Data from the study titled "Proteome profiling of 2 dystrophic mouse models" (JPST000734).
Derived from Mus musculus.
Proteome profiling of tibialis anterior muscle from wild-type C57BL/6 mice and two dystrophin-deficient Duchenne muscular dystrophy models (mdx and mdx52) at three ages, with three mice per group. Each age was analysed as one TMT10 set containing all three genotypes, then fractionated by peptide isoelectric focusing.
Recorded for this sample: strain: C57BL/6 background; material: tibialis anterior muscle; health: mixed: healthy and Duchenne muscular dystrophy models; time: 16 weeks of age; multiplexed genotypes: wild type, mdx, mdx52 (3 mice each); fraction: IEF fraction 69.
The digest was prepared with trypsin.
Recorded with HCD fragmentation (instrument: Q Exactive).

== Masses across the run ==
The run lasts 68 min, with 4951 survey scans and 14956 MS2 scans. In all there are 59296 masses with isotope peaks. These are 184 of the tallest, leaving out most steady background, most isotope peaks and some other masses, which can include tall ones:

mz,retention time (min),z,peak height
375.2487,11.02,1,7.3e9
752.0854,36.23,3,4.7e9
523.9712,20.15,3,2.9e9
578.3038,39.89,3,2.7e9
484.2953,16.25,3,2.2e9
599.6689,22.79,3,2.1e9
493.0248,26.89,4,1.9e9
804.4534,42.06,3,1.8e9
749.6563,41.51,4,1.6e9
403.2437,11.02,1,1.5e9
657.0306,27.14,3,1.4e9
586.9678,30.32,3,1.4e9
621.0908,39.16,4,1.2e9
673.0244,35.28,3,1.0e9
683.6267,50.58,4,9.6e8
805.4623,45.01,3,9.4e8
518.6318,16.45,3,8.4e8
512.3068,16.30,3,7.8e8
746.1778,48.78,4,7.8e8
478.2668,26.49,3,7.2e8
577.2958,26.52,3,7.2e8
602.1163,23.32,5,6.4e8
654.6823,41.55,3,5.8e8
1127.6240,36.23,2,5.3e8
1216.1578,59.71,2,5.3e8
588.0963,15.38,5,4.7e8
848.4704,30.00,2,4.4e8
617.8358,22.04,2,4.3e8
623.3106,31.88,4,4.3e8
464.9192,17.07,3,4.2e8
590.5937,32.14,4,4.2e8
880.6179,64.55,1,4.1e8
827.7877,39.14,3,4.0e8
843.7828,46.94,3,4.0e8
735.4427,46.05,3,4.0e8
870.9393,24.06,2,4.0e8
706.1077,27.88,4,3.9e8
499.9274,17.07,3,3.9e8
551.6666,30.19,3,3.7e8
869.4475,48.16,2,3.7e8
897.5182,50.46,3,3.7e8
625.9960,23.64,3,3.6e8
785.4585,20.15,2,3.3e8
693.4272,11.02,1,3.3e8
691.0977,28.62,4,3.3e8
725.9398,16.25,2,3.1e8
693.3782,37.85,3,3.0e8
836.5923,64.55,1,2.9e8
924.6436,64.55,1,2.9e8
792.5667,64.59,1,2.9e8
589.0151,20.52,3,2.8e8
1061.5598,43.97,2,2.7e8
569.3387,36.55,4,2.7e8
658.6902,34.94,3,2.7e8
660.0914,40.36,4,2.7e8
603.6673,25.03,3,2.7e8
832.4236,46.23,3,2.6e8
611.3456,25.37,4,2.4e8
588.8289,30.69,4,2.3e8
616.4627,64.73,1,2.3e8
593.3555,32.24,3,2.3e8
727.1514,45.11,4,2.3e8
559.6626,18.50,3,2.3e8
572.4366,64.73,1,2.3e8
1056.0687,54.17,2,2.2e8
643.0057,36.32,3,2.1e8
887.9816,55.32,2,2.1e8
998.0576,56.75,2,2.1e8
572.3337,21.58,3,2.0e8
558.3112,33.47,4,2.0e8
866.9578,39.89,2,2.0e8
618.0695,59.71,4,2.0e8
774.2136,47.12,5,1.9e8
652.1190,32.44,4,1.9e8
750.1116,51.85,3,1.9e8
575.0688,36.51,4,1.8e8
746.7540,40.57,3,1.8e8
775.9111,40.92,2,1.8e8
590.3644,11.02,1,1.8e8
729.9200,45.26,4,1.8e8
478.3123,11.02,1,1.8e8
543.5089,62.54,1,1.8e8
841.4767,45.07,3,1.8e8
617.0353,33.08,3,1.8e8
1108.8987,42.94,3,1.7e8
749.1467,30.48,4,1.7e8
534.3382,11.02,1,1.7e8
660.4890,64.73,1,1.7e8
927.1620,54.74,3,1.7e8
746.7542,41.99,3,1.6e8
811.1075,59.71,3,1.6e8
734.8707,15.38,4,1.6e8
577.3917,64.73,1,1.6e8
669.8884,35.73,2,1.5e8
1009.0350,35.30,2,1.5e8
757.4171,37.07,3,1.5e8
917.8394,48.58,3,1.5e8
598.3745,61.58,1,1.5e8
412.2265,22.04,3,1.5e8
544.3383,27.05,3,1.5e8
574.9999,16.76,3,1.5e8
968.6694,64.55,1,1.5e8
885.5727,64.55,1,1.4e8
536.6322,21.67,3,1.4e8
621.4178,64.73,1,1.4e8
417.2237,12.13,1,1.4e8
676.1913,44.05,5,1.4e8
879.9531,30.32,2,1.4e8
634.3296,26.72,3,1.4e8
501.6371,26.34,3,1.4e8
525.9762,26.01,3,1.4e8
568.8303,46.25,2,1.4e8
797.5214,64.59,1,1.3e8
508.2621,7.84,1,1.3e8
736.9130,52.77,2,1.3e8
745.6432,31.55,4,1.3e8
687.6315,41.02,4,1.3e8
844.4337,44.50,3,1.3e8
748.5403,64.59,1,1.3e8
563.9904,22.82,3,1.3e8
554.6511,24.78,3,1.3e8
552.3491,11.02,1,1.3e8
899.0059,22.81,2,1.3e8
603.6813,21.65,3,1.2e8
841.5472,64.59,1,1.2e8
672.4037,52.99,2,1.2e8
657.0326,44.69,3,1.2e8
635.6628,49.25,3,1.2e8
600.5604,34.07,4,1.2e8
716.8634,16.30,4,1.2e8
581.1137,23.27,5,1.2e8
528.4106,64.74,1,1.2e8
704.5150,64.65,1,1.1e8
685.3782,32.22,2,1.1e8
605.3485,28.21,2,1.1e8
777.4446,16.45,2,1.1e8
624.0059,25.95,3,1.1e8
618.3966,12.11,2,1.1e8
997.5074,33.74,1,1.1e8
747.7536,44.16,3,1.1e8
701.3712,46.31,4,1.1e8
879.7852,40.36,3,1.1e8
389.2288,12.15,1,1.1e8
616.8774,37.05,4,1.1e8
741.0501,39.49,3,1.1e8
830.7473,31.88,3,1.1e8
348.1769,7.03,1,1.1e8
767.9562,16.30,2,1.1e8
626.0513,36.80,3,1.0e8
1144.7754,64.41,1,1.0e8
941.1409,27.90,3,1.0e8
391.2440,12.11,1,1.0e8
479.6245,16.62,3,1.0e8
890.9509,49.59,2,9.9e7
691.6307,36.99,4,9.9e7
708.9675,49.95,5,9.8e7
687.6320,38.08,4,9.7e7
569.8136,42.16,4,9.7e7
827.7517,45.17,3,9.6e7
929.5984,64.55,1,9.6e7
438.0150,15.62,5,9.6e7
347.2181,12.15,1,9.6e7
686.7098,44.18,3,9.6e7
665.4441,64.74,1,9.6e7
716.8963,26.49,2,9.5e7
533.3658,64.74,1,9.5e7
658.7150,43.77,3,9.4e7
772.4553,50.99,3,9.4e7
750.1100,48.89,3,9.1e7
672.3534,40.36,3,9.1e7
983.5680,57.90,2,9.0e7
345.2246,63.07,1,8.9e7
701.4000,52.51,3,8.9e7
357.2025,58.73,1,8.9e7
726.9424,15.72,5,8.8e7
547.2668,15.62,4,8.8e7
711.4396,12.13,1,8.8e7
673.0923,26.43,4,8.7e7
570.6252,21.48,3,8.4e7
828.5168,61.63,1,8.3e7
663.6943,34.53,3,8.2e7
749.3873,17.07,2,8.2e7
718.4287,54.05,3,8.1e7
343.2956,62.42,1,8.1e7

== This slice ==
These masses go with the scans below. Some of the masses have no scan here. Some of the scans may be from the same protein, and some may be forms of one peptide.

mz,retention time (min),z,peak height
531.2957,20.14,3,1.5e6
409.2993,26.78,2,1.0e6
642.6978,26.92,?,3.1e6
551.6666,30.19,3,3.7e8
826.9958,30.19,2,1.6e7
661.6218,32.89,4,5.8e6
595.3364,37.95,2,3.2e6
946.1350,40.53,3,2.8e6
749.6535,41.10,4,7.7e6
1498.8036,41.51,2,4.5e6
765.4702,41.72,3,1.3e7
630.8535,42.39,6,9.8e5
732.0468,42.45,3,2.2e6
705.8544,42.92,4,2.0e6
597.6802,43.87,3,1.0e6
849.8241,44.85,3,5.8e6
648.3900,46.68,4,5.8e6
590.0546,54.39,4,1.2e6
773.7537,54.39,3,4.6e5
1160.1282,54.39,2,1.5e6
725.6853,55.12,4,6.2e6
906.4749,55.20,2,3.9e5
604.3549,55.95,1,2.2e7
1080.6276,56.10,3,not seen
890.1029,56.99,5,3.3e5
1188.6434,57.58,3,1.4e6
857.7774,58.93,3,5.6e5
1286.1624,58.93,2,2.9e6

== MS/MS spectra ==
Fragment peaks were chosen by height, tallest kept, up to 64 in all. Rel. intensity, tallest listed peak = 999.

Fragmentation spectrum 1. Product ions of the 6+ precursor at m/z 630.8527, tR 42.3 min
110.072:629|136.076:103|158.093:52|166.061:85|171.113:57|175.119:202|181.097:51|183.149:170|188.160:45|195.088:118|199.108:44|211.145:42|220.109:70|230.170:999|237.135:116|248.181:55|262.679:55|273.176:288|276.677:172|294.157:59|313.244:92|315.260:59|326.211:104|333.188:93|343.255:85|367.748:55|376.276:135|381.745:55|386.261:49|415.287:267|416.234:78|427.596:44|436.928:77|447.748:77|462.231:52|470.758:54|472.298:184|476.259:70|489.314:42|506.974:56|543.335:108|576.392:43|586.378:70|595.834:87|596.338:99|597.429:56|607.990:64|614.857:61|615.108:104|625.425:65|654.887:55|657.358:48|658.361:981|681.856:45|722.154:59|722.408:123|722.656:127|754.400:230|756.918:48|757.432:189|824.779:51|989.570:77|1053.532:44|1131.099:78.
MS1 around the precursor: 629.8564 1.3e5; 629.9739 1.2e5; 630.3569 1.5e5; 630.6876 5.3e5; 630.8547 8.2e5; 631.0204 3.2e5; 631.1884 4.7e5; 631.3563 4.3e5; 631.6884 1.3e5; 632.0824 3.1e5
What each peak is: 230.170: cleaved tag, 658.361: b(4), 110.072: imm(H), 175.119: y(1), 757.432: b(5), 472.298: b(2), 543.335: b(3), 596.338: y(8)^2+ isotope, 333.188: y(3), 595.834: y(8)^2+, 343.255: b(1), 447.748: b(6)^2+, 436.928: b(8)^3+, 476.259: b(7)^2+, 625.425: int. GK[TMT6plex]PL, 607.990: y(13)^3+, 315.260: a(1), 294.157: int. VHG, 506.974: b(10)^3+, 654.887: b(8)^2+, 158.093: y(1)-NH3, 462.231: y(4), 824.779: y(19)^3+, 681.856: y(10)^2+
Best candidate: [TMT6plex]-LEADVHGK[TMT6plex]PLPTIEW[Trp->Kynurenin]LRGDK[TMT6plex]EIEESAR (moderate)

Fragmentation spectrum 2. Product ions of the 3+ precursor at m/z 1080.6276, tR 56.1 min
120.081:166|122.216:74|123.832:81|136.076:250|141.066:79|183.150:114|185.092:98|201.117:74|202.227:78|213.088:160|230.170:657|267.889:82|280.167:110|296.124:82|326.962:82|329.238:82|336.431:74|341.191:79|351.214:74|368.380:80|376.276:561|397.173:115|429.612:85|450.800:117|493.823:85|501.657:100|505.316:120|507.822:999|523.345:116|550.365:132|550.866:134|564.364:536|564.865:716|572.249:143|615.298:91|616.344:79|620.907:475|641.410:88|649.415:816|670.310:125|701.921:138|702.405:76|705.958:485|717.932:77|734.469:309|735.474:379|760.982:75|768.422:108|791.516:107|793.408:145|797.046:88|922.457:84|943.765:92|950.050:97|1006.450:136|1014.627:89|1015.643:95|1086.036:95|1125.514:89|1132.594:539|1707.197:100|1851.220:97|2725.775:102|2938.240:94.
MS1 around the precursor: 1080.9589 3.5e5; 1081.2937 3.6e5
What each peak is: 507.822: b(5)^2+, 649.415: b(8)^2+, 564.865: b(6)^2+ isotope, 230.170: cleaved tag, 376.276: y(1), 1132.594: y(7), 564.364: b(6)^2+, 705.958: b(9)^2+, 620.907: b(7)^2+, 734.469: b(10)^2+, 213.088: int. PD, 793.408: y(4), 505.316: y(2), 450.800: b(4)^2+, 185.092: int. PD-CO, 1014.627: b(5), 922.457: y(5), 329.238: b(1), 616.344: y(3)-NH3
Best candidate: [TMT6plex]-VK[TMT6plex]AE[Methyl]NIIGLGLPDTTIPIEC[Carbamidomethyl]QEK[TMT6plex] (strong)

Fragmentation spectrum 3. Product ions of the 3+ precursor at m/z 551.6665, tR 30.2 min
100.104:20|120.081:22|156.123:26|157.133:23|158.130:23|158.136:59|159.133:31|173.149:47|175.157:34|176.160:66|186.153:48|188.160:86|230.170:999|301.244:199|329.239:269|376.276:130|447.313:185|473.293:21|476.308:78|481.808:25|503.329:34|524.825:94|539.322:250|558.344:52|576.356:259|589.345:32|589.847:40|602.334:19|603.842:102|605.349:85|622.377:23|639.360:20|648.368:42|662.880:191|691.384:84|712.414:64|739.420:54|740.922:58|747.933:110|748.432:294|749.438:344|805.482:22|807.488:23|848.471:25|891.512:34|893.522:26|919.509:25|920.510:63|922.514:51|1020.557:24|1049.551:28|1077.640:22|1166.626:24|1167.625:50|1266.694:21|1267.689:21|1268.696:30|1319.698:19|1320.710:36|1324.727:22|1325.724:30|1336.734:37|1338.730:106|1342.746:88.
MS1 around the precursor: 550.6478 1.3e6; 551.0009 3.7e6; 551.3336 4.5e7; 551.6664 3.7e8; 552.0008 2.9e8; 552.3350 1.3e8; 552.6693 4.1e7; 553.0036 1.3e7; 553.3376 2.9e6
What each peak is: 230.170: cleaved tag, 329.239: b(1), 576.356: y(3), 539.322: b(5)^2+, 301.244: a(1), 662.880: y(7)^2+, 447.313: y(2), 376.276: y(1), 603.842: b(6)^2+, 524.825: y(5)^2+, 605.349: b(3), 691.384: y(4), 476.308: b(2), 558.344: y(3)-H2O, 589.847: y(6)^2+ isotope, 589.345: y(6)^2+, 481.808: b(4)^2+, 120.081: imm(F), 1077.640: b(5), 473.293: b(4)-NH3^2+, 639.360: b(7)^2+, 602.334: int. EK[TMT6plex]D
Best candidate: [TMT6plex]-VFEK[TMT6plex]DEAK[TMT6plex] (very strong)

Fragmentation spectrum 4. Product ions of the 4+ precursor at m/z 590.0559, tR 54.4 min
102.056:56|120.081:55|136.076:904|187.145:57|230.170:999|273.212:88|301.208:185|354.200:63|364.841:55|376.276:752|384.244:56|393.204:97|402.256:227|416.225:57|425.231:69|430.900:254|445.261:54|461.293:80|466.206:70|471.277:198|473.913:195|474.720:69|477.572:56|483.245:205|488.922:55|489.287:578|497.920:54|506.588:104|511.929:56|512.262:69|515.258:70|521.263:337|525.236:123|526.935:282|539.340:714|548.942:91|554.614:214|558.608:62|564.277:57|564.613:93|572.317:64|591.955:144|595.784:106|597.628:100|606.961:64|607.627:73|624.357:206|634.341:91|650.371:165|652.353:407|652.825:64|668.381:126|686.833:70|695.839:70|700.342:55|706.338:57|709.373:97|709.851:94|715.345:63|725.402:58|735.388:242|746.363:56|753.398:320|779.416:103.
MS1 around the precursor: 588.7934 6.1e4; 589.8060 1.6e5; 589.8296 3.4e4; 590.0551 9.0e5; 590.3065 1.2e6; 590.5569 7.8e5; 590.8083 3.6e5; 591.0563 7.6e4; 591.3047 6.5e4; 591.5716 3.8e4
What each peak is: 230.170: cleaved tag, 136.076: imm(Y), 376.276: y(1), 539.340: y(2), 489.287: b(3), 652.353: b(4), 753.398: b(5), 735.388: b(5)-H2O, 402.256: b(2), 624.357: a(4), 471.277: b(3)-H2O, 301.208: b(1), 595.784: y(7)^2+, 634.341: b(4)-H2O, 273.212: a(1), 461.293: a(3), 686.833: y(9)-H2O^2+, 466.206: y(5)-NH3^2+, 695.839: y(9)^2+, 474.720: y(5)^2+, 725.402: a(5), 102.056: imm(E), 384.244: b(2)-H2O, 746.363: y(10)^2+
Best candidate: [TMT6plex]-ATSYTITSLIENQEYK[TMT6plex] + a calcium ion in place of two protons (+37.947 Da) (site open) (strong)

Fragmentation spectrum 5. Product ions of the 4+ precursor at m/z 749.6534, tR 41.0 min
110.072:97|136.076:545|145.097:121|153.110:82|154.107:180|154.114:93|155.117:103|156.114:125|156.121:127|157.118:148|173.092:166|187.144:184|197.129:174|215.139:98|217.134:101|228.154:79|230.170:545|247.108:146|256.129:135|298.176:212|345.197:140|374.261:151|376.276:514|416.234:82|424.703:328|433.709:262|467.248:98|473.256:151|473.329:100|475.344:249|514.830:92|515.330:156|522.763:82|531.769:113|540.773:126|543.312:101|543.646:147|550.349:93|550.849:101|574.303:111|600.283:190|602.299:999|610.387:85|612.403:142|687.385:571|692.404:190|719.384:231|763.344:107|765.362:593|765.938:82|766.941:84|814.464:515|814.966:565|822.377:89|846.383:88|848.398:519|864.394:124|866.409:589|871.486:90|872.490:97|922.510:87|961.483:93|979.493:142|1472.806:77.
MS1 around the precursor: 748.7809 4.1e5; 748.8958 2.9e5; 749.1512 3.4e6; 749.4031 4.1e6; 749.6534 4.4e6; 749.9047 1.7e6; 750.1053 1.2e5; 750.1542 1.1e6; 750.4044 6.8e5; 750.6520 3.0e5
What each peak is: 602.299: b(4), 765.362: b(5), 866.409: b(6), 136.076: imm(Y), 230.170: cleaved tag, 848.398: b(6)-H2O, 376.276: y(1), 475.344: y(2), 473.256: b(3), 979.493: b(7), 612.403: y(3), 345.197: b(1), 574.303: a(4), 110.072: imm(H), 872.490: y(11)^2+, 961.483: b(7)-H2O, 766.941: y(9)^2+, 416.234: b(2)
Best candidate: [TMT6plex]-DAGEYTITATNPFGTK[TMT6plex]EEHVK[TMT6plex] (very strong)

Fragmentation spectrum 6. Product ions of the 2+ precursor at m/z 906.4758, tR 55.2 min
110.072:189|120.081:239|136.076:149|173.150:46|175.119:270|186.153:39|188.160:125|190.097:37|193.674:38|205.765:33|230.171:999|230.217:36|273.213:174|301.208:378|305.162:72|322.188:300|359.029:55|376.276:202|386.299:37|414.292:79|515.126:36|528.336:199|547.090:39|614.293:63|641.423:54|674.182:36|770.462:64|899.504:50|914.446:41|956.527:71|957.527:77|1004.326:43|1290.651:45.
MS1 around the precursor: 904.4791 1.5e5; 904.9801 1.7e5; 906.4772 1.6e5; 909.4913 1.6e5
What each peak is: 230.171: cleaved tag, 301.208: b(1), 322.188: y(2), 175.119: y(1), 120.081: imm(F), 528.336: b(3), 273.213: a(1), 136.076: imm(Y), 414.292: b(2), 957.527: b(7) isotope, 305.162: y(2)-NH3, 956.527: b(7), 770.462: b(5), 614.293: y(4), 641.423: b(4), 899.504: b(6), 386.299: a(2)
Best candidate: [TMT6plex]-ALNLEEGIEYEFR (very strong)

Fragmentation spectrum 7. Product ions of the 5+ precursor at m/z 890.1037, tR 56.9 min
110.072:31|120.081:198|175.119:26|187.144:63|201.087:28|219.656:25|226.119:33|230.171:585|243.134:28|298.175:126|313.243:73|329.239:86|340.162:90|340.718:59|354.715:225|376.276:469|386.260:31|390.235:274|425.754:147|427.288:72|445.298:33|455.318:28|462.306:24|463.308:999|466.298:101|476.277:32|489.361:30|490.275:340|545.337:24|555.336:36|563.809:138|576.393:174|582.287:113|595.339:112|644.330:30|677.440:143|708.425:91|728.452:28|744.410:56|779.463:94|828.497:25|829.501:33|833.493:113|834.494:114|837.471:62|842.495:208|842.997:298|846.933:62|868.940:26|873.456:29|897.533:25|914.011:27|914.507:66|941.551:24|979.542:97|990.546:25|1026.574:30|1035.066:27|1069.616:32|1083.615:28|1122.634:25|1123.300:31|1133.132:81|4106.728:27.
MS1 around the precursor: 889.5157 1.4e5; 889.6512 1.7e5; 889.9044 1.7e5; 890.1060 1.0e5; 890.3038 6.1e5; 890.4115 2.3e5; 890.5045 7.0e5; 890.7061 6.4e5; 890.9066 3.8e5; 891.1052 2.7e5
What each peak is: 463.308: y(2), 230.171: cleaved tag, 376.276: y(1), 490.275: b(7)^2+, 842.997: b(11)^2+ isotope, 390.235: b(5)^2+, 354.715: b(4)^2+, 842.495: b(11)^2+, 120.081: imm(F), 576.393: y(3), 425.754: b(6)^2+, 677.440: y(4), 563.809: b(8)^2+, 298.175: b(3)^2+, 582.287: int. PQNLE, 833.493: b(11)-H2O^2+, 595.339: b(3), 466.298: b(2), 979.542: b(7), 779.463: b(5), 708.425: b(4), 340.162: int. PQN, 329.239: b(1), 1133.132: b(16)^2+, 837.471: y(5), 445.298: y(2)-H2O, 226.119: int. PQ, 110.072: imm(H), 455.318: int. K[TMT6plex]P, 201.087: int. AE, 243.134: int. EL, 1083.615: y(7), 1035.066: y(14)^2+, 914.011: y(12)^2+
Best candidate: [TMT6plex]-VHELAAEFISK[TMT6plex]PQNLEILEGEK[TMT6plex]AEFVC[Carbamidomethyl]TISK[TMT6plex] (very strong)

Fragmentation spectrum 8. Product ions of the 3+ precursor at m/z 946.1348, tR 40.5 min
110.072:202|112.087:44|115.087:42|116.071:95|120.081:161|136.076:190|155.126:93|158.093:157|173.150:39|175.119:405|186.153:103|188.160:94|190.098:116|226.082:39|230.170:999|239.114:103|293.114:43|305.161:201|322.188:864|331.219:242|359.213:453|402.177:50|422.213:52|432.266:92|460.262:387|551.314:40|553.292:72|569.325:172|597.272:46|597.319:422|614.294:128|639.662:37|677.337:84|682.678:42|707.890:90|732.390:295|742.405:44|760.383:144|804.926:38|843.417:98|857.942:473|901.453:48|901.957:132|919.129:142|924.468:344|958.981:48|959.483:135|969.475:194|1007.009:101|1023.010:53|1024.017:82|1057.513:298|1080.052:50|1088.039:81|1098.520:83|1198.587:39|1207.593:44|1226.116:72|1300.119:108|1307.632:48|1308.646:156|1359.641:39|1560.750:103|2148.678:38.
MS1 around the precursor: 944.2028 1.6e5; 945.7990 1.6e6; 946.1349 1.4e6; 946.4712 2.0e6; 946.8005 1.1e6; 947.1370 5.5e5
What each peak is: 230.170: cleaved tag, 322.188: y(2), 857.942: y(11)^2+, 359.213: b(1), 597.319: b(3), 175.119: y(1), 460.262: b(2), 924.468: precursor-CH4SO^3+, 1057.513: b(7)-CH4SO, 732.390: a(4), 331.219: a(1), 110.072: imm(H), 305.161: y(2)-NH3, 969.475: y(7), 136.076: imm(Y), 569.325: a(3), 120.081: imm(F), 158.093: y(1)-NH3, 760.383: b(4), 614.294: y(4), 239.114: int. TH, 843.417: b(5)-CH4SO, 432.266: a(2), 1098.520: y(8), 402.177: int. THY, 597.272: y(4)-NH3, 112.087: imm(R-NH3), 293.114: int. YE
Best candidate: [TMT6plex]-ETHYM[Oxidation]VDK[TMT6plex]C[Carbamidomethyl]VENQIYEFR via the M+1 peak (very strong)

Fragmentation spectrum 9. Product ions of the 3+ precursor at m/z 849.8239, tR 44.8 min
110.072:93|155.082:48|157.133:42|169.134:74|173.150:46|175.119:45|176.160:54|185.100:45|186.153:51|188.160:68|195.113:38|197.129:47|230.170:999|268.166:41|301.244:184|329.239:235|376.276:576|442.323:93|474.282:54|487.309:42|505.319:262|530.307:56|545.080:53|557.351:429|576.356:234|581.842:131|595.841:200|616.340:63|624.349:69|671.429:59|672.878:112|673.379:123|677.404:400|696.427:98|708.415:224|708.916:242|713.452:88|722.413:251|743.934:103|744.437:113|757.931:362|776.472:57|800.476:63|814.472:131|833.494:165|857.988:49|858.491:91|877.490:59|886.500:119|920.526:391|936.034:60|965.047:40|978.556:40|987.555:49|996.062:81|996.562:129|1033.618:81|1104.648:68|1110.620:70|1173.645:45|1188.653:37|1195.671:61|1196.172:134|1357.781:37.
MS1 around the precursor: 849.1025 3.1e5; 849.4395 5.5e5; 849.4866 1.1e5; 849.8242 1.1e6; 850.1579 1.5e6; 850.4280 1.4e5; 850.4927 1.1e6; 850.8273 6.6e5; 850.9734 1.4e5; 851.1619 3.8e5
What each peak is: 230.170: cleaved tag, 376.276: y(1), 557.351: b(3), 677.404: y(4), 920.526: y(7), 757.931: b(13)^2+, 505.319: y(2), 722.413: b(12)^2+, 329.239: b(1), 576.356: y(3), 595.841: b(9)^2+, 301.244: a(1), 833.494: y(6), 814.472: b(14)^2+, 996.562: y(18)^2+ isotope, 673.379: b(11)^2+ isotope, 886.500: b(16)^2+, 672.878: b(11)^2+, 696.427: b(4)-NH3, 442.323: b(2), 858.491: b(15)^2+ isotope, 713.452: b(4), 996.062: y(18)^2+, 1033.618: y(8), 169.134: int. PV-CO, 624.349: b(10)^2+, 1104.648: y(9), 936.034: b(17)^2+, 877.490: b(16)-H2O^2+, 776.472: y(5), 474.282: b(7)-NH3^2+, 987.555: y(18)-NH3^2+, 857.988: b(15)^2+, 155.082: int. PG, 197.129: int. PV, 1173.645: b(9)-NH3, 487.309: y(2)-H2O, 268.166: int. PVA, 195.113: int. PP, 1357.781: y(12)
Best candidate: [TMT6plex]-VLDRPGPPEGPVAISGVTAEK[TMT6plex] (very strong)

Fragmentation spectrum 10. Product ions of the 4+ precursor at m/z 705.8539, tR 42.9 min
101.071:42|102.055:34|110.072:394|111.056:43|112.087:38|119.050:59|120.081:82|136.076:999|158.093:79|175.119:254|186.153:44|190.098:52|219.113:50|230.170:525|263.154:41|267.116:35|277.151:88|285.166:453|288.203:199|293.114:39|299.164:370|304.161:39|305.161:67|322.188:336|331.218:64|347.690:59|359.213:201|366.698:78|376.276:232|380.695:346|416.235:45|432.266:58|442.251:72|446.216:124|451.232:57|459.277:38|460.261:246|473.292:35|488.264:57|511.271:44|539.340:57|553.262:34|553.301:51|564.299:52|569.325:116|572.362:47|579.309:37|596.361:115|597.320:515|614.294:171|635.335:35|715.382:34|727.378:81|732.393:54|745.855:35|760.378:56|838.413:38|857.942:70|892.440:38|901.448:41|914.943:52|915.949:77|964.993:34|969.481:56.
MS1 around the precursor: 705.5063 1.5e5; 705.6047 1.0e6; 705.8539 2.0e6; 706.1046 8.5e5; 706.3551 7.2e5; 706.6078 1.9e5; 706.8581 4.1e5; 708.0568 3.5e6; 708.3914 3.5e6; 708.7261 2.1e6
What each peak is: 136.076: imm(Y), 230.170: cleaved tag, 597.320: b(3), 110.072: imm(H), 299.164: b(3)^2+, 380.695: b(4)^2+, 322.188: y(2), 175.119: y(1), 460.261: b(2), 359.213: b(1), 614.294: y(4), 446.216: b(5)^2+, 569.325: a(3), 120.081: imm(F), 727.378: y(5), 158.093: y(1)-NH3, 442.251: b(2)-H2O, 857.942: y(11)^2+, 305.161: y(2)-NH3, 331.218: a(1), 432.266: a(2), 451.232: y(3), 488.264: b(8)^3+, 969.481: y(7), 760.378: b(4), 732.393: a(4), 572.362: int. VDK[TMT6plex], 101.071: imm(Q), 293.114: int. YE, 838.413: y(6)-NH3, 112.087: imm(R-NH3), 579.309: b(3)-H2O, 473.292: int. DK[TMT6plex], 964.993: y(13)^2+, 553.262: b(7)^2+, 102.055: imm(E)
Best candidate: [TMT6plex]-ETHYMVDK[TMT6plex]C[Carbamidomethyl]VENQIYEFR via the M+1 peak (very strong)

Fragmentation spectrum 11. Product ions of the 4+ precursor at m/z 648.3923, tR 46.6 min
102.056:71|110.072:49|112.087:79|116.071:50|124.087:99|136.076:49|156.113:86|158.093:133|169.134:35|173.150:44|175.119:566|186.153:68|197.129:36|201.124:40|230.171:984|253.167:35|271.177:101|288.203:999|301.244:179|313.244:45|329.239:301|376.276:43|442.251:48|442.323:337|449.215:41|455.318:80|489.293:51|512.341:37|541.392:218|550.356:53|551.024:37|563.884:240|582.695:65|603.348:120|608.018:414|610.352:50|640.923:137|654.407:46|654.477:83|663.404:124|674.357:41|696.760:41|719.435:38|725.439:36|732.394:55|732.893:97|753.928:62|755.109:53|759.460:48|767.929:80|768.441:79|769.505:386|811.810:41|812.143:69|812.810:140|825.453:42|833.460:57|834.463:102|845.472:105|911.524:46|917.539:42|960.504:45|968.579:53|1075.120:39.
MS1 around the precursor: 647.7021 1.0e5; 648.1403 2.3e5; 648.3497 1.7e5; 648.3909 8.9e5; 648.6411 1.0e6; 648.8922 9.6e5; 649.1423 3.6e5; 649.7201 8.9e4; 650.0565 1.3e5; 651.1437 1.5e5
What each peak is: 288.203: y(2), 230.171: cleaved tag, 175.119: y(1), 608.018: y(14)^3+, 769.505: b(5), 442.323: b(2), 329.239: b(1), 563.884: b(6)^2+, 541.392: b(3), 301.244: a(1), 640.923: b(8)^2+, 158.093: y(1)-NH3, 663.404: b(14)^3+, 603.348: y(5), 845.472: y(7), 271.177: y(2)-NH3, 732.893: y(13)^2+, 654.477: b(4), 455.318: int. K[TMT6plex]P, 112.087: imm(R-NH3), 102.056: imm(E), 582.695: b(12)^3+, 732.394: y(6), 911.524: y(14)^2+, 960.504: y(8), 1075.120: y(17)^2+, 512.341: int. K[TMT6plex]PG, 725.439: b(16)^3+
Best candidate: [TMT6plex]-VLVLDK[TMT6plex]PGPPRDLEVSEIR (very strong)

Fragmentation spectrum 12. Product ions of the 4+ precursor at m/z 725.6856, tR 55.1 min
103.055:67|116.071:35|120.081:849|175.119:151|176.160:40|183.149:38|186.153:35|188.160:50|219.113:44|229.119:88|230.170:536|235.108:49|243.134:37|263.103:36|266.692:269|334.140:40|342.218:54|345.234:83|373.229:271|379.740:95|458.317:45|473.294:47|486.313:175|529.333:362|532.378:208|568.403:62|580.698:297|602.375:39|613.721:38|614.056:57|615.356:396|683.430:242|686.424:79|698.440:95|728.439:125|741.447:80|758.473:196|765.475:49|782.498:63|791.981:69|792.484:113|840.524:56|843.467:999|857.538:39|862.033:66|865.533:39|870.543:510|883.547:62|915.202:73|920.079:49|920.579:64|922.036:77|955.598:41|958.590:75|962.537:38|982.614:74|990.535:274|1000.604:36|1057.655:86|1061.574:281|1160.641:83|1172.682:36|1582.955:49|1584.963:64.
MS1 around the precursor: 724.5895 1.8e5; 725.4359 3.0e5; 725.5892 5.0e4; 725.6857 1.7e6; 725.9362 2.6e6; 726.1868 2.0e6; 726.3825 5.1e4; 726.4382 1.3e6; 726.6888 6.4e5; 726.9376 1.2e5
What each peak is: 843.467: b(5), 120.081: imm(F), 230.170: cleaved tag, 870.543: y(11)^2+, 615.356: b(3), 529.333: y(7)^2+, 580.698: y(11)^3+, 1061.574: b(7), 990.535: b(6), 373.229: b(1), 266.692: y(2)^2+, 683.430: int. PLK[TMT6plex]D, 532.378: y(2), 758.473: y(4), 486.313: b(2), 175.119: y(1), 728.439: b(4), 379.740: y(4)^2+, 229.119: int. LD, 1057.655: y(7), 1160.641: b(8), 345.234: a(1), 741.447: y(4)-NH3, 686.424: y(14)^3+, 922.036: b(12)^2+, 958.590: y(6), 862.033: y(11)-NH3^2+, 920.579: y(12)^2+ isotope, 782.498: int. PLK[TMT6plex]DV, 883.547: int. PLK[TMT6plex]DVT, 568.403: int. PLK[TMT6plex], 614.056: y(12)^3+ isotope, 765.475: y(9)^2+, 920.079: y(12)^2+, 235.108: int. DF-CO, 473.294: int. K[TMT6plex]D, 458.317: a(2), 219.113: int. FA, 955.598: y(13)^2+, 334.140: int. DFA, 857.538: y(5), 962.537: a(6), 613.721: y(12)^3+, 243.134: int. IE, 1172.682: y(8), 263.103: int. DF
Best candidate: [TMT6plex]-E[Methyl]IELDFAVPLK[TMT6plex]DVTVPEK[TMT6plex]R (strong)

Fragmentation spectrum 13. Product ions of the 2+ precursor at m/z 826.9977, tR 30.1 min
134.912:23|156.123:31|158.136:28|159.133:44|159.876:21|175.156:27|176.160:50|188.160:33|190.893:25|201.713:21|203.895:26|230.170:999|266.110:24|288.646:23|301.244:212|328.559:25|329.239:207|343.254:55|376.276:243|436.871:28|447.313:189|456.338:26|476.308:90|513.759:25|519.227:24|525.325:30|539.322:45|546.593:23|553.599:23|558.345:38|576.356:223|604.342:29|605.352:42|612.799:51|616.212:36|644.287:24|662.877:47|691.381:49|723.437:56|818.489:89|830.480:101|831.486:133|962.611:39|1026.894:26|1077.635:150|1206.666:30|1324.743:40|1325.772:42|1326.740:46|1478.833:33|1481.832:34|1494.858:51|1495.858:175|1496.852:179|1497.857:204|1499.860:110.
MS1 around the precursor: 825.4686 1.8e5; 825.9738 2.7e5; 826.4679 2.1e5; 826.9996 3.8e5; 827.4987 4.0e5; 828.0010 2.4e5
The same neutral mass as scan 3, at another charge and at about the same time. Recurring here: scan 3's b(3), b(5), b(5)^2+, y(1), y(2), y(3), y(4) and y(7)^2+.
What each peak is: 230.170: cleaved tag, 376.276: y(1), 576.356: y(3), 301.244: a(1), 329.239: b(1), 447.313: y(2), 1077.635: b(5), 476.308: b(2), 818.489: precursor-NH3^2+, 691.381: y(4), 662.877: y(7)^2+, 539.322: b(5)^2+, 605.352: b(3), 1324.743: y(7), 962.611: b(4), 558.345: y(3)-H2O, 1206.666: b(6)
Best candidate: [TMT6plex]-VFEK[TMT6plex]DEAK[TMT6plex] (very strong)

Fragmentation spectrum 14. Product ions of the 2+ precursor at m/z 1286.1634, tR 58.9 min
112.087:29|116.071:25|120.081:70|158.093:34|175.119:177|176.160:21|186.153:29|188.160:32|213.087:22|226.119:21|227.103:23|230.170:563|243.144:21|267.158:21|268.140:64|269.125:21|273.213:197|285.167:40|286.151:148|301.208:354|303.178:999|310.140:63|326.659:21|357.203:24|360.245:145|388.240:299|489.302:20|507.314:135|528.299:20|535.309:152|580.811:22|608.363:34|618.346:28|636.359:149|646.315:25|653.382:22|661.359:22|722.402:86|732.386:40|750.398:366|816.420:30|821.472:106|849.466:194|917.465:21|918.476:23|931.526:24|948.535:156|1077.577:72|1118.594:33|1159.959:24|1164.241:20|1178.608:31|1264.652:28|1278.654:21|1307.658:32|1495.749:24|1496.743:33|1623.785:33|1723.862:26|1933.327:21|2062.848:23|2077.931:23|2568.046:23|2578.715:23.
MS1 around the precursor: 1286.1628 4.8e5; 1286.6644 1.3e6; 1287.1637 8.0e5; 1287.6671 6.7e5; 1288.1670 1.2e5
What each peak is: 303.178: y(2), 230.170: cleaved tag, 750.398: b(5), 301.208: b(1), 388.240: b(2), 273.213: a(1), 849.466: b(6), 175.119: y(1), 948.535: b(7), 535.309: b(3), 636.359: b(4), 286.151: y(2)-NH3, 360.245: a(2), 507.314: a(3), 821.472: a(6), 722.402: a(5), 1077.577: b(8), 120.081: imm(F), 732.386: b(5)-H2O, 285.167: y(2)-H2O, 158.093: y(1)-NH3, 608.363: a(4), 1623.785: y(14), 1307.658: b(10), 816.420: y(7), 112.087: imm(R-NH3), 618.346: b(4)-H2O, 1264.652: y(11), 646.315: y(5), 918.476: y(8) isotope, 917.465: y(8)
Best candidate: [TMT6plex]-ASFTNVVETEFTVTGLVEDQR (very strong)

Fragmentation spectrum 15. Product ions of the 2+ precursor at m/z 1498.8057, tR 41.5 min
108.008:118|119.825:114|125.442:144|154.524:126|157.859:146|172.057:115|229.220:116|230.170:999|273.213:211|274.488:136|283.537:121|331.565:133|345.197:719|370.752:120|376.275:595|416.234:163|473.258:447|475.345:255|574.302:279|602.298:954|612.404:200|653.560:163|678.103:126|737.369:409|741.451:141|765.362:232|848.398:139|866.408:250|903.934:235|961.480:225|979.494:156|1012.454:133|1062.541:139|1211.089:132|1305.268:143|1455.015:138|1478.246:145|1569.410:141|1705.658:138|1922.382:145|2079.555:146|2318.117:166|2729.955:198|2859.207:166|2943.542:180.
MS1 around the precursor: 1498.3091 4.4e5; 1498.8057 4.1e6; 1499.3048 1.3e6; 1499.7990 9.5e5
What each peak is: 230.170: cleaved tag, 602.298: b(4), 345.197: b(1), 376.275: y(1), 473.258: b(3), 737.369: a(5), 574.302: a(4), 475.345: y(2), 866.408: b(6), 765.362: b(5), 961.480: b(7)-H2O, 612.404: y(3), 416.234: b(2), 979.494: b(7), 741.451: y(4), 848.398: b(6)-H2O, 1062.541: b(8)-H2O
Best candidate: [TMT6plex]-DAGEYTITATNPFGTK[TMT6plex]EEHVK[TMT6plex] via the M+1 peak (very strong)

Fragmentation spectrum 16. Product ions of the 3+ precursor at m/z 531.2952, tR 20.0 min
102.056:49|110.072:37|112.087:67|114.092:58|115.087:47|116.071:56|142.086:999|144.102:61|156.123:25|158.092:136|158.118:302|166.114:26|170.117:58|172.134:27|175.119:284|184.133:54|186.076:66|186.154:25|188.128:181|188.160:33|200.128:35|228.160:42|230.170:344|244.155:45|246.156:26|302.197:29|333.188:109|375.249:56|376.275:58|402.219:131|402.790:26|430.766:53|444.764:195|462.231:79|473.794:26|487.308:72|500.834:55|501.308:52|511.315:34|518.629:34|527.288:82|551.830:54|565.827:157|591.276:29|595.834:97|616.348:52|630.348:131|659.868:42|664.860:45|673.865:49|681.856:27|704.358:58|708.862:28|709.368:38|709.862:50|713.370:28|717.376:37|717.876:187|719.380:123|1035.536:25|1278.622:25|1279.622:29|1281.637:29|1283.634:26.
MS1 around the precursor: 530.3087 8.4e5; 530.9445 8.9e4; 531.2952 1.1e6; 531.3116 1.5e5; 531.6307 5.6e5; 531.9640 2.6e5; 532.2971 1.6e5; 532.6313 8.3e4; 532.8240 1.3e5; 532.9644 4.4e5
What each peak is: 230.170: cleaved tag, 175.119: y(1), 444.764: b(4)^2+, 565.827: b(6)^2+, 158.092: y(1)-NH3, 630.348: b(7)^2+, 402.219: b(2), 333.188: y(3), 595.834: y(8)^2+, 462.231: y(4), 112.087: imm(R-NH3), 704.358: y(6), 501.308: b(5)^2+, 673.865: b(8)^2+, 102.056: imm(E), 664.860: b(8)-H2O^2+, 591.276: y(5), 246.156: y(2)
Best candidate: [TMT6plex]-GDK[TMT6plex]EIEESAR (very strong)

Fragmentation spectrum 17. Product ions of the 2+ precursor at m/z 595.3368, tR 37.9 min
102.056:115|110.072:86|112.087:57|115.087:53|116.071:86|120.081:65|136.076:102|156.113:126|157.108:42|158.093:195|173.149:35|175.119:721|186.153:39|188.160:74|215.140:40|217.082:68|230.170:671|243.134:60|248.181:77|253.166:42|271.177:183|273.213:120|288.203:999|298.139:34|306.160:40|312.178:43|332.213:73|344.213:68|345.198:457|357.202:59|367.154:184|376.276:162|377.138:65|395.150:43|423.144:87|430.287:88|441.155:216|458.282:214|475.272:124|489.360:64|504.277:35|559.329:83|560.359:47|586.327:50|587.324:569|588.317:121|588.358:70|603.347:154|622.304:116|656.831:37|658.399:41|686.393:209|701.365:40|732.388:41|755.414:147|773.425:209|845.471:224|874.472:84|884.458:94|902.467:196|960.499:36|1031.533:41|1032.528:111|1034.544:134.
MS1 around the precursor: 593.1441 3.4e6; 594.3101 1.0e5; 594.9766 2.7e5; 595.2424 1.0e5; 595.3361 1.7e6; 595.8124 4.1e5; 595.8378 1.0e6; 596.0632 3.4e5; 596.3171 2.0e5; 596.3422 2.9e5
Relative to scan 11, this peptide measures about 1400.88 Da lighter. Shared peaks include scan 11's y(1), y(2), y(5), y(6) and y(7).
What each peak is: 288.203: y(2), 175.119: y(1), 230.170: cleaved tag, 587.324: b(3), 345.198: b(1), 845.471: y(7), 458.282: b(2), 773.425: b(5), 686.393: b(4), 902.467: b(6), 158.093: y(1)-NH3, 271.177: y(2)-NH3, 603.347: y(5), 755.414: b(5)-H2O, 102.056: imm(E), 884.458: b(6)-H2O, 430.287: a(2), 874.472: a(6), 559.329: a(3), 217.082: int. SE, 243.134: int. LE, 112.087: imm(R-NH3), 586.327: precursor-H2O^2+, 157.108: y(1)-H2O, 732.388: y(6), 658.399: a(4), 215.140: int. LE-CO, 504.277: y(4)
Best candidate: [TMT6plex]-DLEVSEIR (very strong)

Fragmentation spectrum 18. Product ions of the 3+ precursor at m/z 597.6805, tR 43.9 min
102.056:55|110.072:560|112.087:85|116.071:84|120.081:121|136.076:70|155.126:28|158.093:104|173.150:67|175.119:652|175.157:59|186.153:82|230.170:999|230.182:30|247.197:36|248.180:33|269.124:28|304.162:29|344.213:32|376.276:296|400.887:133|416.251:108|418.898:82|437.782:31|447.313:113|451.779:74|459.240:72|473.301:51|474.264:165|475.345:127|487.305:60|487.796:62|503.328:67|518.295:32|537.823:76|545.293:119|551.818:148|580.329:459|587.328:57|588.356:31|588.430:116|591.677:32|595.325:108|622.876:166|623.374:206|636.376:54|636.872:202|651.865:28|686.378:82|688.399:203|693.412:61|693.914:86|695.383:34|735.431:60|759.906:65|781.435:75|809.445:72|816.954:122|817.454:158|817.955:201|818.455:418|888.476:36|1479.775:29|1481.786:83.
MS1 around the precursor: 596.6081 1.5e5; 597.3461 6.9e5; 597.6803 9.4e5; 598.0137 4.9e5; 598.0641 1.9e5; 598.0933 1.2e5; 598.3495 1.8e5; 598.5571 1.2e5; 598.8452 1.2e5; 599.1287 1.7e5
What each peak is: 230.170: cleaved tag, 175.119: y(1), 580.329: b(6)^2+, 623.374: y(9)^2+, 688.399: y(6), 636.872: b(7)^2+, 551.818: b(5)^2+, 545.293: b(2), 416.251: b(1), 158.093: y(1)-NH3, 693.914: b(8)^2+ isotope, 112.087: imm(R-NH3), 451.779: b(3)^2+, 693.412: b(8)^2+, 735.431: b(9)-NH3^2+, 102.056: imm(E), 888.476: y(8), 518.295: y(4), 591.677: precursor-NH3^3+, 304.162: y(2)
Best candidate: [TMT6plex]-WEK[TMT6plex]AEGILTER via the M+1 peak (very strong)

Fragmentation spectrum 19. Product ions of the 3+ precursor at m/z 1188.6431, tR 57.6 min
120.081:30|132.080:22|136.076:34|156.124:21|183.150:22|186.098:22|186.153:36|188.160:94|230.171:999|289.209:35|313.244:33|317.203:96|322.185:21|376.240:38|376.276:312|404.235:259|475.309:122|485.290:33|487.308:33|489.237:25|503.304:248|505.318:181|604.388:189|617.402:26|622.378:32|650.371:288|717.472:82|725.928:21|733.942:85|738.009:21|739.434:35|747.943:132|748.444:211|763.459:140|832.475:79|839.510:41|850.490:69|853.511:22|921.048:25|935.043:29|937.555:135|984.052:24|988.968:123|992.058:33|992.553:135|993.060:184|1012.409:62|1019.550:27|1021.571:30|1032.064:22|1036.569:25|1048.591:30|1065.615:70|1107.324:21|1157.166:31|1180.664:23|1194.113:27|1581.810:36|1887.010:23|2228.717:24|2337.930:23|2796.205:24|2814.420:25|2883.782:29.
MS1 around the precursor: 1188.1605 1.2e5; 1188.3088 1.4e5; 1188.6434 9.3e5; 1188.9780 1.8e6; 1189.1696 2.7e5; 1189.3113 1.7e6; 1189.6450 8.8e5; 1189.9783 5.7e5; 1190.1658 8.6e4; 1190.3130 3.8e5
What each peak is: 230.171: cleaved tag, 376.276: y(1), 650.371: b(4), 404.235: b(2), 503.304: b(3), 748.444: b(9)^2+ isotope, 604.388: y(3), 505.318: y(2), 763.459: b(5), 937.555: y(6), 747.943: b(9)^2+, 475.309: a(3), 317.203: b(1), 717.472: y(4), 832.475: b(6)-H2O, 1065.615: y(7), 850.490: b(6), 376.240: a(2), 1581.810: y(12), 289.209: a(1), 739.434: b(9)-NH3^2+, 136.076: imm(Y), 487.308: y(2)-H2O, 992.058: b(13)^2+, 485.290: b(3)-H2O, 622.378: a(4), 120.081: imm(F), 1048.591: y(7)-NH3, 489.237: int. PIYD, 1036.569: b(7)
Best candidate: [TMT6plex]-SSVFLSWTK[TMT6plex]PIYDGGC[Carbamidomethyl]EIQGYIVEK[TMT6plex] (very strong)

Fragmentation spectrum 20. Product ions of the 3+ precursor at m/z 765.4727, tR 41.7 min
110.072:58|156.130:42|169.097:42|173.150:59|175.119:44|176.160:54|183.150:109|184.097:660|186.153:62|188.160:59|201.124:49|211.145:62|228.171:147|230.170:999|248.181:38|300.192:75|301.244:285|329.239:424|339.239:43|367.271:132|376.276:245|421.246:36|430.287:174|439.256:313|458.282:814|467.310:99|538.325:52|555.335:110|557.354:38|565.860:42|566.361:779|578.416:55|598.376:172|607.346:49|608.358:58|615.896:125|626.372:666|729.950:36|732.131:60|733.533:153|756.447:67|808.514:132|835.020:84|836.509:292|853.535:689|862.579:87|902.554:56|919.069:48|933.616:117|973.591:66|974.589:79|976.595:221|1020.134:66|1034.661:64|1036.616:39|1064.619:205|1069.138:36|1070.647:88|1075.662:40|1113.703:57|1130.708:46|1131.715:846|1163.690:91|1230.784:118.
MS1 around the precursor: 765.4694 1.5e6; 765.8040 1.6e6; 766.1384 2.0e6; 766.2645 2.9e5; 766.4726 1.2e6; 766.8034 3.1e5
What each peak is: 230.170: cleaved tag, 1131.715: y(6), 458.282: b(2), 566.361: y(6)^2+, 626.372: b(4), 329.239: b(1), 439.256: int. PLK[Succinyl], 836.509: b(6), 301.244: a(1), 376.276: y(1), 1064.619: b(7), 430.287: a(2), 598.376: a(4), 733.533: y(2), 808.514: a(6), 367.271: y(2)^2+, 615.896: y(7)^2+, 1230.784: y(7), 933.616: y(4), 555.335: b(3), 183.150: int. PL-CO, 467.310: y(4)^2+, 1163.690: b(8), 862.579: y(3), 835.020: y(10)^2+, 974.589: y(13)-H2O^2+, 756.447: int. PTAEK[TMT6plex], 1034.661: y(5), 211.145: int. PL, 608.358: b(4)-H2O, 1113.703: y(6)-H2O, 538.325: int. PLK[Succinyl]V, 607.346: int. PAPLK[Succinyl], 919.069: y(12)^2+, 169.097: int. PA, 557.354: y(6)-H2O^2+, 729.950: y(8)^2+
Best candidate: [TMT6plex]-VEPAPLK[Succinyl]VPTAEK[TMT6plex]K[TMT6plex] (strong)

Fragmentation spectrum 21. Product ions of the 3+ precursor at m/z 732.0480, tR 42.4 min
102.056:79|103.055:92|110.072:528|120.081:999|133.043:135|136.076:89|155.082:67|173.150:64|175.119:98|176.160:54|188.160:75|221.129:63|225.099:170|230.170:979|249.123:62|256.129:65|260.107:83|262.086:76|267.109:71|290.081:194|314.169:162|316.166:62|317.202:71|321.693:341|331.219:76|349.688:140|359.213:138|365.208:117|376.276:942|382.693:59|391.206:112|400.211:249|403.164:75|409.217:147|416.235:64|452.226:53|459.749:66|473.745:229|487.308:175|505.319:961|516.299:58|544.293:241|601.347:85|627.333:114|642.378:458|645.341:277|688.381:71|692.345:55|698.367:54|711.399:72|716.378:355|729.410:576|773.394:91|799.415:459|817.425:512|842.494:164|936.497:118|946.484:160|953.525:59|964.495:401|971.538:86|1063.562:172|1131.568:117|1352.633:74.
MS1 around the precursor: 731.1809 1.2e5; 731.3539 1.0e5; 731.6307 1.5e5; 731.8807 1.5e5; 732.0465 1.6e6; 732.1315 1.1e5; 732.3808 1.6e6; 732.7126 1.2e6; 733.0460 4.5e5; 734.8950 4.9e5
What each peak is: 120.081: imm(F), 230.170: cleaved tag, 505.319: y(2), 376.276: y(1), 729.410: y(4), 110.072: imm(H), 817.425: b(6), 799.415: b(6)-H2O, 642.378: y(3), 964.495: b(7), 716.378: b(5), 321.693: y(3)^2+, 645.341: b(4), 544.293: b(3), 290.081: int. C[Carbamidomethyl]E, 487.308: y(2)-H2O, 1063.562: b(8), 225.099: int. SH, 842.494: y(5), 946.484: b(7)-H2O, 359.213: b(1), 133.043: imm(C(cam)), 936.497: a(7), 1131.568: y(7), 365.208: y(4)^2+, 627.333: b(4)-H2O, 971.538: y(6), 260.107: int. VC[Carbamidomethyl], 102.056: imm(E), 262.086: int. C[Carbamidomethyl]E-CO, 331.219: a(1), 403.164: int. C[Carbamidomethyl]EL, 1352.633: b(10), 711.399: y(4)-H2O, 688.381: a(5), 267.109: int. HE, 416.235: b(2), 221.129: int. TF-CO, 249.123: int. TF, 953.525: y(6)-H2O, 516.299: a(3), 698.367: b(5)-H2O
Best candidate: [TMT6plex]-EGQTATFVC[Carbamidomethyl]ELSHEK[TMT6plex] (very strong)

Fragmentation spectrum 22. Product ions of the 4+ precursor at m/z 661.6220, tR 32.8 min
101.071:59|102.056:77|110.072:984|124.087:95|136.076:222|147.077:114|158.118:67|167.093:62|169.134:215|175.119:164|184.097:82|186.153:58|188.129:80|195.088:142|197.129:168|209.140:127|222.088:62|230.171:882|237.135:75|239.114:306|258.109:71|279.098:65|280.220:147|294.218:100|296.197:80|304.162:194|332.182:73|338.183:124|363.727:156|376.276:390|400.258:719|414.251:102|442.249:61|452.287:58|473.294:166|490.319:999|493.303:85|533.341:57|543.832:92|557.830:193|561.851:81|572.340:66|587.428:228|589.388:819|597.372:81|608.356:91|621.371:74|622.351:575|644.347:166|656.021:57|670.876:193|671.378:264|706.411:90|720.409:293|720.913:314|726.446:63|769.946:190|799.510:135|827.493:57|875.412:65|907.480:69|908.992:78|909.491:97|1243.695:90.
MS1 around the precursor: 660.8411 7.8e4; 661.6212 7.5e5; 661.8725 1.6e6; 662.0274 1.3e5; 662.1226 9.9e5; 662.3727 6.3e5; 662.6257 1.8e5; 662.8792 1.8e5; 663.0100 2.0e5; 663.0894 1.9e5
What each peak is: 490.319: y(2), 110.072: imm(H), 230.171: cleaved tag, 589.388: y(3), 400.258: b(3)^2+, 622.351: b(6)^2+, 376.276: y(1), 720.913: b(8)^2+ isotope, 239.114: int. TH, 720.409: b(8)^2+, 671.378: b(7)^2+ isotope, 587.428: b(1), 136.076: imm(Y), 169.134: int. PV-CO, 670.876: b(7)^2+, 557.830: b(5)^2+, 769.946: b(9)^2+, 197.129: int. PV, 473.294: y(2)-NH3, 363.727: y(4)^2+, 799.510: b(3), 209.140: int. HV-CO, 338.183: int. THV, 414.251: y(5)^2+, 294.218: b(1)^2+, 909.491: b(11)^2+ isotope, 1243.695: b(6), 296.197: int. PVV, 908.992: b(11)^2+, 102.056: imm(E), 237.135: int. HV, 279.098: int. YD, 726.446: y(4), 827.493: y(5)
Best candidate: [TMT6plex]-K[TMT6plex]PDSK[Succinyl]EPVVYDTHVNK[TMT6plex] (moderate)

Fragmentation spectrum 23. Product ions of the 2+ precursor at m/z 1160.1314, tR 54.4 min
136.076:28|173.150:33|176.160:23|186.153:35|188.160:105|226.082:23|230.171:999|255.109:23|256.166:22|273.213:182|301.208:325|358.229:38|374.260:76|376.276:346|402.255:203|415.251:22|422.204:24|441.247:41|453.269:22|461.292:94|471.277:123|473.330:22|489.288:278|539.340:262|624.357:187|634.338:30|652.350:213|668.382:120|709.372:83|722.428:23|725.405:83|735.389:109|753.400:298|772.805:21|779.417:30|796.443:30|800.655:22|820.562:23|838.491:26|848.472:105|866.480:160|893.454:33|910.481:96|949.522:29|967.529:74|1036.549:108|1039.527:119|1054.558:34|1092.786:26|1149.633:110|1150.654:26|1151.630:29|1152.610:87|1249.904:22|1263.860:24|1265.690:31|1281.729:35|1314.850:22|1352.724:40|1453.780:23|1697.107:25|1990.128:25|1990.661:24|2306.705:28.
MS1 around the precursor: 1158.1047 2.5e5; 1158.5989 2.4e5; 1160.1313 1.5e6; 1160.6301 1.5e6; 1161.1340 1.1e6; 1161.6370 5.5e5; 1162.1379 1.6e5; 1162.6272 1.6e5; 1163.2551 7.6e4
Compared with scan 4, this peptide measures about 37.95 Da lighter. Shared peaks include that scan's b(1), b(2), b(3), b(4), b(5), y(1) and y(2).
What each peak is: 230.171: cleaved tag, 376.276: y(1), 301.208: b(1), 753.400: b(5), 489.288: b(3), 539.340: y(2), 652.350: b(4), 402.255: b(2), 624.357: a(4), 273.213: a(1), 866.480: b(6), 471.277: b(3)-H2O, 668.382: y(3), 1039.527: y(6), 1149.633: b(9)-H2O, 735.389: b(5)-H2O, 1036.549: b(8)-H2O, 848.472: b(6)-H2O, 910.481: y(5), 461.292: a(3), 1152.610: y(7), 725.405: a(5), 374.260: a(2), 967.529: b(7), 1352.724: y(9), 1054.558: b(8), 893.454: y(5)-NH3, 1265.690: y(8), 779.417: y(4)-NH3, 634.338: b(4)-H2O, 796.443: y(4), 949.522: b(7)-H2O, 136.076: imm(Y), 838.491: a(6), 1453.780: y(10)
Best candidate: [TMT6plex]-ATSYTITSLIENQEYK[TMT6plex] (very strong)

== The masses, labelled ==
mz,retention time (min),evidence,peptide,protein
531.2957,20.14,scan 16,[TMT6plex]-GDK[TMT6plex]EIEESAR,Ttn
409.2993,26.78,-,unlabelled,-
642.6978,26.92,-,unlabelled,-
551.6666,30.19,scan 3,[TMT6plex]-VFEK[TMT6plex]DEAK[TMT6plex],Ttn
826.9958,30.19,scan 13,[TMT6plex]-VFEK[TMT6plex]DEAK[TMT6plex],Ttn
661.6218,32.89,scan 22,[TMT6plex]-K[TMT6plex]PDSK[Succinyl]EPVVYDTHVNK[TMT6plex] (uncertain),"Ttn, if the peptide is right"
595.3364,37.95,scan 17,[TMT6plex]-DLEVSEIR,Ttn
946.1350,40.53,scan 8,[TMT6plex]-ETHYM[Oxidation]VDK[TMT6plex]C[Carbamidomethyl]VENQIYEFR via the M+1 peak,Ttn
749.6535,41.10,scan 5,[TMT6plex]-DAGEYTITATNPFGTK[TMT6plex]EEHVK[TMT6plex],Ttn
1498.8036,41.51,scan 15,[TMT6plex]-DAGEYTITATNPFGTK[TMT6plex]EEHVK[TMT6plex] via the M+1 peak,Ttn
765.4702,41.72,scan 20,[TMT6plex]-VEPAPLK[Succinyl]VPTAEK[TMT6plex]K[TMT6plex],Ttn
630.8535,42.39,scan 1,[TMT6plex]-LEADVHGK[TMT6plex]PLPTIEW[Trp->Kynurenin]LRGDK[TMT6plex]EIEESAR (uncertain),"Ttn, if the peptide is right"
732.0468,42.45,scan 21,[TMT6plex]-EGQTATFVC[Carbamidomethyl]ELSHEK[TMT6plex],Ttn
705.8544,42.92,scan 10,[TMT6plex]-ETHYMVDK[TMT6plex]C[Carbamidomethyl]VENQIYEFR via the M+1 peak,Ttn
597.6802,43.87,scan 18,[TMT6plex]-WEK[TMT6plex]AEGILTER via the M+1 peak,Ttn
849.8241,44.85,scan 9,[TMT6plex]-VLDRPGPPEGPVAISGVTAEK[TMT6plex],Ttn
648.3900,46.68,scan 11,[TMT6plex]-VLVLDK[TMT6plex]PGPPRDLEVSEIR,Ttn
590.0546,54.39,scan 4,"[TMT6plex]-ATSYTITSLIENQEYK[TMT6plex] plus a calcium ion in place of two protons (+37.947 Da), site not determined",Ttn
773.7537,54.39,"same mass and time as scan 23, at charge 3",[TMT6plex]-ATSYTITSLIENQEYK[TMT6plex],Ttn
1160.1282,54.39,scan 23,[TMT6plex]-ATSYTITSLIENQEYK[TMT6plex],Ttn
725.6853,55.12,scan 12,[TMT6plex]-E[Methyl]IELDFAVPLK[TMT6plex]DVTVPEK[TMT6plex]R,Ttn
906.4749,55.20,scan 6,[TMT6plex]-ALNLEEGIEYEFR,Ttn
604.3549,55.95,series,"probably an ethoxylated polymer, one of a series 44.026 Da apart in neutral mass",-
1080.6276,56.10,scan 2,[TMT6plex]-VK[TMT6plex]AE[Methyl]NIIGLGLPDTTIPIEC[Carbamidomethyl]QEK[TMT6plex],Ttn
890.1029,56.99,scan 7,[TMT6plex]-VHELAAEFISK[TMT6plex]PQNLEILEGEK[TMT6plex]AEFVC[Carbamidomethyl]TISK[TMT6plex],Ttn
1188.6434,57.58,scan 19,[TMT6plex]-SSVFLSWTK[TMT6plex]PIYDGGC[Carbamidomethyl]EIQGYIVEK[TMT6plex],Ttn
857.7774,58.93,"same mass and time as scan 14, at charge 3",[TMT6plex]-ASFTNVVETEFTVTGLVEDQR,Ttn
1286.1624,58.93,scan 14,[TMT6plex]-ASFTNVVETEFTVTGLVEDQR,Ttn

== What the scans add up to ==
- Scans 2, 3, 4, 5, 6, 7, 8, 9, 10, 11, 12, 13, 14, 15, 16, 17, 18, 19, 20, 21 and 23: 17 peptides of Titin (Ttn, A2ASS6). These scans cover residues 12709-12722, 13272-13290, 13376-13390, 13640-13647, 14336-14366, 19093-19111, 19271-19293, 19946-19963, 22235-22255, 23602-23617, 24422-24442, 24641-24665, 25273-25285, 25451-25460, 26441-26461 and 26930-26940 of its 35213 residues. Scans 1 and 22 may belong here too.